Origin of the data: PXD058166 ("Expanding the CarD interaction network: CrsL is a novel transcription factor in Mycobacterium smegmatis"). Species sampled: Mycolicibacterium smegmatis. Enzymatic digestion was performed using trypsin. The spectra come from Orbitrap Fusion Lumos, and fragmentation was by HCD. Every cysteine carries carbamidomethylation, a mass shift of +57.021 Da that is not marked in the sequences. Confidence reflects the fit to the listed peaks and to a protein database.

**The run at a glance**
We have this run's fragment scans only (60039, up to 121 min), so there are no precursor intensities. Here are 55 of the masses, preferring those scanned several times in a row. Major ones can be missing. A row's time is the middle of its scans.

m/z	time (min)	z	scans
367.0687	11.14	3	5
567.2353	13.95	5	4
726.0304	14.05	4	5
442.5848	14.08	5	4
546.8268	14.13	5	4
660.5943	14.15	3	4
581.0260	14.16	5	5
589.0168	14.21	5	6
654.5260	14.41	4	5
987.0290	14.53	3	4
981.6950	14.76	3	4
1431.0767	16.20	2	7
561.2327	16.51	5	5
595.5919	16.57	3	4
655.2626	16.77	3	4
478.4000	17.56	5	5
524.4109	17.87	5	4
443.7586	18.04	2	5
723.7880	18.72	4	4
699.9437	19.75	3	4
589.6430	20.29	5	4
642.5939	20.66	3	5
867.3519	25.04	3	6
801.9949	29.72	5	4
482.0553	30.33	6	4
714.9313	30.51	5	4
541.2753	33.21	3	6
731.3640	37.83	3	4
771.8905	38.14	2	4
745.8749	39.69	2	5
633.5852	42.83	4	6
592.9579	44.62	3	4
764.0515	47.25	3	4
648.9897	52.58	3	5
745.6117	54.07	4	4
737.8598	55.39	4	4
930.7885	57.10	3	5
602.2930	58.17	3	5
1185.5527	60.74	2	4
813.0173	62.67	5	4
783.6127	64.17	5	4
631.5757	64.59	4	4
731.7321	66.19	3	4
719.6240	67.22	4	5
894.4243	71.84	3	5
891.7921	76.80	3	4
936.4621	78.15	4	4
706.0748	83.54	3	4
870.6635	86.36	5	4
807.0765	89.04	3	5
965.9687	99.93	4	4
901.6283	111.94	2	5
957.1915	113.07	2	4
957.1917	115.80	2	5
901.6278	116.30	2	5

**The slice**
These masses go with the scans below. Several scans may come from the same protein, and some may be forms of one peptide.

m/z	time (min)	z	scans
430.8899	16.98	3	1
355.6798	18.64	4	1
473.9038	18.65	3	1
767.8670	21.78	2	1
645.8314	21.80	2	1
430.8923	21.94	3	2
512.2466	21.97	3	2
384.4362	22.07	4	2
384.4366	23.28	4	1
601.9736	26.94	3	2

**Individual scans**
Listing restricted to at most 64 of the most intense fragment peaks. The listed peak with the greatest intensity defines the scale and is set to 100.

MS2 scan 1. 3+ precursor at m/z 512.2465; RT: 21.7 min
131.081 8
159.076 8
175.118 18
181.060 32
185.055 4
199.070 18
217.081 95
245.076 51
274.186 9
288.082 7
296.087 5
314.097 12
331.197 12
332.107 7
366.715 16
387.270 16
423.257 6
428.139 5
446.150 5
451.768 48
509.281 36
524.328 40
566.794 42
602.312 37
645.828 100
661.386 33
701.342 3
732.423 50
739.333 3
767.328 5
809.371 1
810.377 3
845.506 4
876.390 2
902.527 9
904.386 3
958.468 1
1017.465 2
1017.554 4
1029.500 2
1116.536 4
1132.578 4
Best match: DESADDGIAHHLVR, near certain, 99%
Marked peaks:
131.081  int. SA-CO
159.076  int. SA
175.118  y1
217.081  a2
245.076  b2
274.186  y2
288.082  int. DDG
314.097  b3-H2O
331.197  y5^2
332.107  b3
366.715  y6^2
387.270  y3
423.257  y7^2
451.768  y8^2
509.281  y9^2
524.328  y4
566.794  y10^2
602.312  y11^2
645.828  y12^2
661.386  y5
701.342  y13-H2O^2
732.423  y6
845.506  y7
902.527  y8
1017.554  y9
1132.578  y10

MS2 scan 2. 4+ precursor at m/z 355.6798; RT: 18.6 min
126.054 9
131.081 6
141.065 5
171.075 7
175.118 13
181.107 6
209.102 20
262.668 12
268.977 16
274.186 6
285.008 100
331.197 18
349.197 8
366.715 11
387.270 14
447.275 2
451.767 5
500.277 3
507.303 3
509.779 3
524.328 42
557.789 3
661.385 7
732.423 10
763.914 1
Relative to scan 1, this peptide measures about 115.03 Da lighter. Recurring here: scan 1's y2, y3, y4, y5, y5^2, y6, y6^2 and y8^2.
Best match: ESADDGIAHHLVR, near certain, 99%
Marked peaks:
175.118  y1
181.107  int. AH-CO
209.102  int. AH
262.668  y4^2
274.186  y2
331.197  y5^2
366.715  y6^2
387.270  y3
451.767  y8^2
500.277  y9-H2O^2
507.303  y4-NH3
524.328  y4
557.789  y10-H2O^2
661.385  y5
732.423  y6

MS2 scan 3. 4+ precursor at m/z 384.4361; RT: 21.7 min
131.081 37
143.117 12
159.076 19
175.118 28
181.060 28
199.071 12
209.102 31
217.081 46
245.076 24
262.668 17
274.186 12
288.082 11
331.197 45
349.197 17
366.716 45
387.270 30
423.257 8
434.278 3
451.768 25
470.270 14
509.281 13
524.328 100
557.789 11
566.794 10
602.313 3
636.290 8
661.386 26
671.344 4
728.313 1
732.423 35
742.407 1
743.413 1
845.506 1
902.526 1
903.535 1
Same neutral mass as scan 1, at another charge and at about the same time. The peaks in common include that scan's y6^2, y7, y7^2, y8, y8^2, y9^2, y10^2 and y11^2.
Best match: DESADDGIAHHLVR, near certain, 99%
Marked peaks:
131.081  int. SA-CO
159.076  int. SA
175.118  y1
209.102  int. AH
217.081  a2
245.076  b2
262.668  y4^2
274.186  y2
288.082  int. DDG
331.197  y5^2
366.716  y6^2
387.270  y3
423.257  y7^2
451.768  y8^2
509.281  y9^2
524.328  y4
557.789  y10-H2O^2
566.794  y10^2
602.313  y11^2
661.386  y5
732.423  y6
845.506  y7
902.526  y8

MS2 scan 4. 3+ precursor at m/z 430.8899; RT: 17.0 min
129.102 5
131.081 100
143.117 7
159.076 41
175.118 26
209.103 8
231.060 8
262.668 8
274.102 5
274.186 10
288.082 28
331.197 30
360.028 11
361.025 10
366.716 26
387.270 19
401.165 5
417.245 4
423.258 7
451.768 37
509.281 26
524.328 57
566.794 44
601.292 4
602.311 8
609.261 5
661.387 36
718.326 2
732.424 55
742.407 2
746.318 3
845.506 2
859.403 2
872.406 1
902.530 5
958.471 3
Relative to scan 2, this peptide measures about 129.04 Da lighter. The peaks in common include that scan's y3, y4, y4^2, y5, y5^2, y6, y6^2 and y8^2.
Best match: SADDGIAHHLVR, near certain, 99%
Marked peaks:
131.081  a2
159.076  b2
175.118  y1
209.103  int. AH
231.060  int. DD
262.668  y4^2
274.102  b3
274.186  y2
288.082  int. DDG
331.197  y5^2
366.716  y6^2
387.270  y3
401.165  int. DDGI
423.258  y7^2
451.768  y8^2
509.281  y9^2
524.328  y4
566.794  y10^2
602.311  y11^2
661.387  y5
732.424  y6
845.506  y7
902.530  y8

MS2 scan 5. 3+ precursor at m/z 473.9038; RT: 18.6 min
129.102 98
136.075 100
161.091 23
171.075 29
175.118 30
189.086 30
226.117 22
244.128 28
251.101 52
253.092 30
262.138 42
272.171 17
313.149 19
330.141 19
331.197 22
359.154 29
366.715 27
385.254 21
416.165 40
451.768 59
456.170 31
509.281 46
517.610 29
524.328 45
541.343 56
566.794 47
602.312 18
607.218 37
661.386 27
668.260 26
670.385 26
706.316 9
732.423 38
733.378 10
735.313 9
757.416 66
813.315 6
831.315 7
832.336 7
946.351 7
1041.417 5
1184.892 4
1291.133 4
Same neutral mass as scan 2, at another charge and at about the same time. The peaks in common include that scan's y1, y4, y5, y5^2, y6, y6^2 and y8^2.
Best match: ESADDGIAHHLVR, near certain, 99%
Marked peaks:
175.118  y1
189.086  a2
331.197  y5^2
366.715  y6^2
451.768  y8^2
509.281  y9^2
524.328  y4
566.794  y10^2
602.312  y11^2
661.386  y5
732.423  y6

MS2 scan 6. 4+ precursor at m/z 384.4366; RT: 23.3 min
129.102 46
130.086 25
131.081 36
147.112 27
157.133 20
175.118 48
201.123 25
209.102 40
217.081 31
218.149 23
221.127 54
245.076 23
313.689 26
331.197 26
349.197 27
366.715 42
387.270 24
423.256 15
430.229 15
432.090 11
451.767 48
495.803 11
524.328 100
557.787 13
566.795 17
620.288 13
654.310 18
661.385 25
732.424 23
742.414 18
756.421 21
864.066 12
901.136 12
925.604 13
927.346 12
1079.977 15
Same neutral mass as scan 1, at another charge, but 2 min later. Recurring here: scan 1's y4, y5, y5^2, y6, y6^2, y7^2, y8^2 and y10^2.
Best match: DESADDGIAHHLVR, near certain, 99%
Marked peaks:
175.118  y1
209.102  int. AH
217.081  a2
245.076  b2
331.197  y5^2
366.715  y6^2
387.270  y3
423.256  y7^2
451.767  y8^2
524.328  y4
557.787  y10-H2O^2
566.795  y10^2
661.385  y5
732.424  y6

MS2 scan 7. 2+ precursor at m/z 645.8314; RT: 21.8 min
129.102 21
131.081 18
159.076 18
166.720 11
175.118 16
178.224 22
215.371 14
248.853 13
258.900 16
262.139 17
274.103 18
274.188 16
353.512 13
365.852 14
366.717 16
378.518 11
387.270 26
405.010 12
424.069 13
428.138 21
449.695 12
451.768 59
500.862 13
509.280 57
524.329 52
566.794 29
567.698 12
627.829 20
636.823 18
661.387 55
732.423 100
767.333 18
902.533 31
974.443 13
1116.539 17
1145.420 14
Same neutral mass as scan 4, in a different charge state, but 5 min later. The peaks in common include scan 4's y4, y5, y6, y6^2, y8, y8^2, y9^2 and y10^2.
Best match: SADDGIAHHLVR, near certain, 99%
Marked peaks:
131.081  a2
159.076  b2
175.118  y1
274.103  b3
274.188  y2
366.717  y6^2
387.270  y3
428.138  b5-H2O
451.768  y8^2
509.280  y9^2
524.329  y4
566.794  y10^2
636.823  parent-H2O^2
661.387  y5
732.423  y6
767.333  b8
902.533  y8
1116.539  b11

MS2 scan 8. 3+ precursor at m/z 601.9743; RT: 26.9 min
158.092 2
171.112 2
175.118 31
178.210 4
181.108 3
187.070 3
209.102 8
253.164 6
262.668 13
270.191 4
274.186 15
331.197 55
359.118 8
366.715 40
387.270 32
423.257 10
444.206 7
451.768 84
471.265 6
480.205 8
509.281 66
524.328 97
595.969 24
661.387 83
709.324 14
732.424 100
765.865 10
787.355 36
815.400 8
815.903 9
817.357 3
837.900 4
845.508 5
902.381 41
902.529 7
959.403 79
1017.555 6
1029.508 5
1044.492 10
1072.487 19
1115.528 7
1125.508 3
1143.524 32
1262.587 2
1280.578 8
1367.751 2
Relative to scan 1, the neutral mass is about 269.18 Da heavier. Recurring here: scan 1's y6, y6^2, y7, y7^2, y8, y8^2, y9 and y9^2.
Best match: LRDESADDGIAHHLVR, near certain, 99%
Marked peaks:
158.092  y1-NH3
171.112  int. GI
175.118  y1
181.108  int. AH-CO
187.070  int. AD
209.102  int. AH
253.164  b2-NH3
262.668  y4^2
270.191  b2
274.186  y2
331.197  y5^2
359.118  int. ADDG
366.715  y6^2
387.270  y3
423.257  y7^2
451.768  y8^2
480.205  b9^2
509.281  y9^2
524.328  y4
595.969  parent-H2O^3
661.387  y5
709.324  b13^2
732.424  y6
765.865  b14^2
787.355  b7
815.400  b15^2
815.903  b15^2 iso1
845.508  y7
902.381  b8
902.529  y8
959.403  b9
1017.555  y9
1044.492  a10
1072.487  b10
1115.528  a11
1125.508  b11-H2O
1143.524  b11
1280.578  b12

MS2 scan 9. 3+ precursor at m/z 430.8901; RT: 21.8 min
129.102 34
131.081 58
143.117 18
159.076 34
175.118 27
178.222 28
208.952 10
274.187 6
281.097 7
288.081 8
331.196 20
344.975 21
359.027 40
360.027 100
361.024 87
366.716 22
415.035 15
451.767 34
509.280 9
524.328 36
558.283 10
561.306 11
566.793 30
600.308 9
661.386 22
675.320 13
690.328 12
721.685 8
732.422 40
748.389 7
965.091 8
Same neutral mass as scan 7, at another charge and at about the same time. The peaks in common include scan 7's y2, y4, y5, y6, y6^2, y8^2, y9^2 and y10^2.
Best match: SADDGIAHHLVR, near certain, 99%
Marked peaks:
131.081  a2
159.076  b2
175.118  y1
274.187  y2
288.081  int. DDG
331.196  y5^2
366.716  y6^2
451.767  y8^2
509.280  y9^2
524.328  y4
558.283  y10-NH3^2
566.793  y10^2
661.386  y5
732.422  y6

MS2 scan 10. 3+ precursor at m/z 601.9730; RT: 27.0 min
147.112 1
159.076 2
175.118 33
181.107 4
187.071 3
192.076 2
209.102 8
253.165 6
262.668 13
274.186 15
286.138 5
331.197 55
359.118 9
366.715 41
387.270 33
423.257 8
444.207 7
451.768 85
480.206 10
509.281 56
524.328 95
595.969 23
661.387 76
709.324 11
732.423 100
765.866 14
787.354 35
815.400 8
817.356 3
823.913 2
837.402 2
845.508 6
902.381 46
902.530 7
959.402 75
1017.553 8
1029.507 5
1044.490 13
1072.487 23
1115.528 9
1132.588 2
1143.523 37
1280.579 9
Same precursor as scan 8 and at about the same time. Shared peaks include scan 8's y6, y6^2, y7, y7^2, y8, y8^2, y9 and y9^2.
Best match: LRDESADDGIAHHLVR, near certain, 99%
Marked peaks:
159.076  int. SA
175.118  y1
181.107  int. AH-CO
187.071  int. AD
209.102  int. AH
253.165  b2-NH3
262.668  y4^2
274.186  y2
286.138  int. DGI
331.197  y5^2
359.118  int. ADDG
366.715  y6^2
387.270  y3
423.257  y7^2
451.768  y8^2
480.206  b9^2
509.281  y9^2
524.328  y4
595.969  parent-H2O^3
661.387  y5
709.324  b13^2
732.423  y6
765.866  b14^2
787.354  b7
815.400  b15^2
837.402  y15-NH3^2
845.508  y7
902.381  b8
902.530  y8
959.402  b9
1017.553  y9
1044.490  a10
1072.487  b10
1115.528  a11
1132.588  y10
1143.523  b11
1280.579  b12

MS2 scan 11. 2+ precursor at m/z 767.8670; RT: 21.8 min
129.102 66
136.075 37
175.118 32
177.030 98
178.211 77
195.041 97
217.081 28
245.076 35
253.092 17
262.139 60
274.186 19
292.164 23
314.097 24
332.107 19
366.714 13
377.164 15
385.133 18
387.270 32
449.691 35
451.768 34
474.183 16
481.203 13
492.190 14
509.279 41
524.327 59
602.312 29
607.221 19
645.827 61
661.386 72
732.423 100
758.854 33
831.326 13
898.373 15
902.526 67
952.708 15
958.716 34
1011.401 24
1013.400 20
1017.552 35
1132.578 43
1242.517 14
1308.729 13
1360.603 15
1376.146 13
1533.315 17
Same neutral mass as scan 1, in a different charge state and at about the same time. Shared peaks include scan 1's y6, y8, y8^2, y9, y9^2, y10, y11^2 and y12^2.
Best match: DESADDGIAHHLVR, near certain, 99%
Marked peaks:
175.118  y1
217.081  a2
245.076  b2
274.186  y2
314.097  b3-H2O
332.107  b3
385.133  b4-H2O
387.270  y3
451.768  y8^2
509.279  y9^2
524.327  y4
602.312  y11^2
645.827  y12^2
661.386  y5
732.423  y6
758.854  parent-H2O^2
902.526  y8
1011.401  b10
1017.552  y9
1132.578  y10
1360.603  b13

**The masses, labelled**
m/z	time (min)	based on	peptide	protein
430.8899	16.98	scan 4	SADDGIAHHLVR	apeB
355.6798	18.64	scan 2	ESADDGIAHHLVR	apeB
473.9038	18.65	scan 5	ESADDGIAHHLVR	apeB
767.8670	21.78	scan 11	DESADDGIAHHLVR	apeB
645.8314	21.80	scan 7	SADDGIAHHLVR	apeB
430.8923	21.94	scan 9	SADDGIAHHLVR	apeB
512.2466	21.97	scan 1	DESADDGIAHHLVR	apeB
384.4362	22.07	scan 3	DESADDGIAHHLVR	apeB
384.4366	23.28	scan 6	DESADDGIAHHLVR	apeB
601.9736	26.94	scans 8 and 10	LRDESADDGIAHHLVR	apeB

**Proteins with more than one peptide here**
- Scans 1, 2, 3, 4, 5, 6, 7, 8, 9, 10 and 11: 4 peptides of Probable M18 family aminopeptidase 2 (apeB, I7FLC6). These scans cover residues 124-139 of its 421 residues.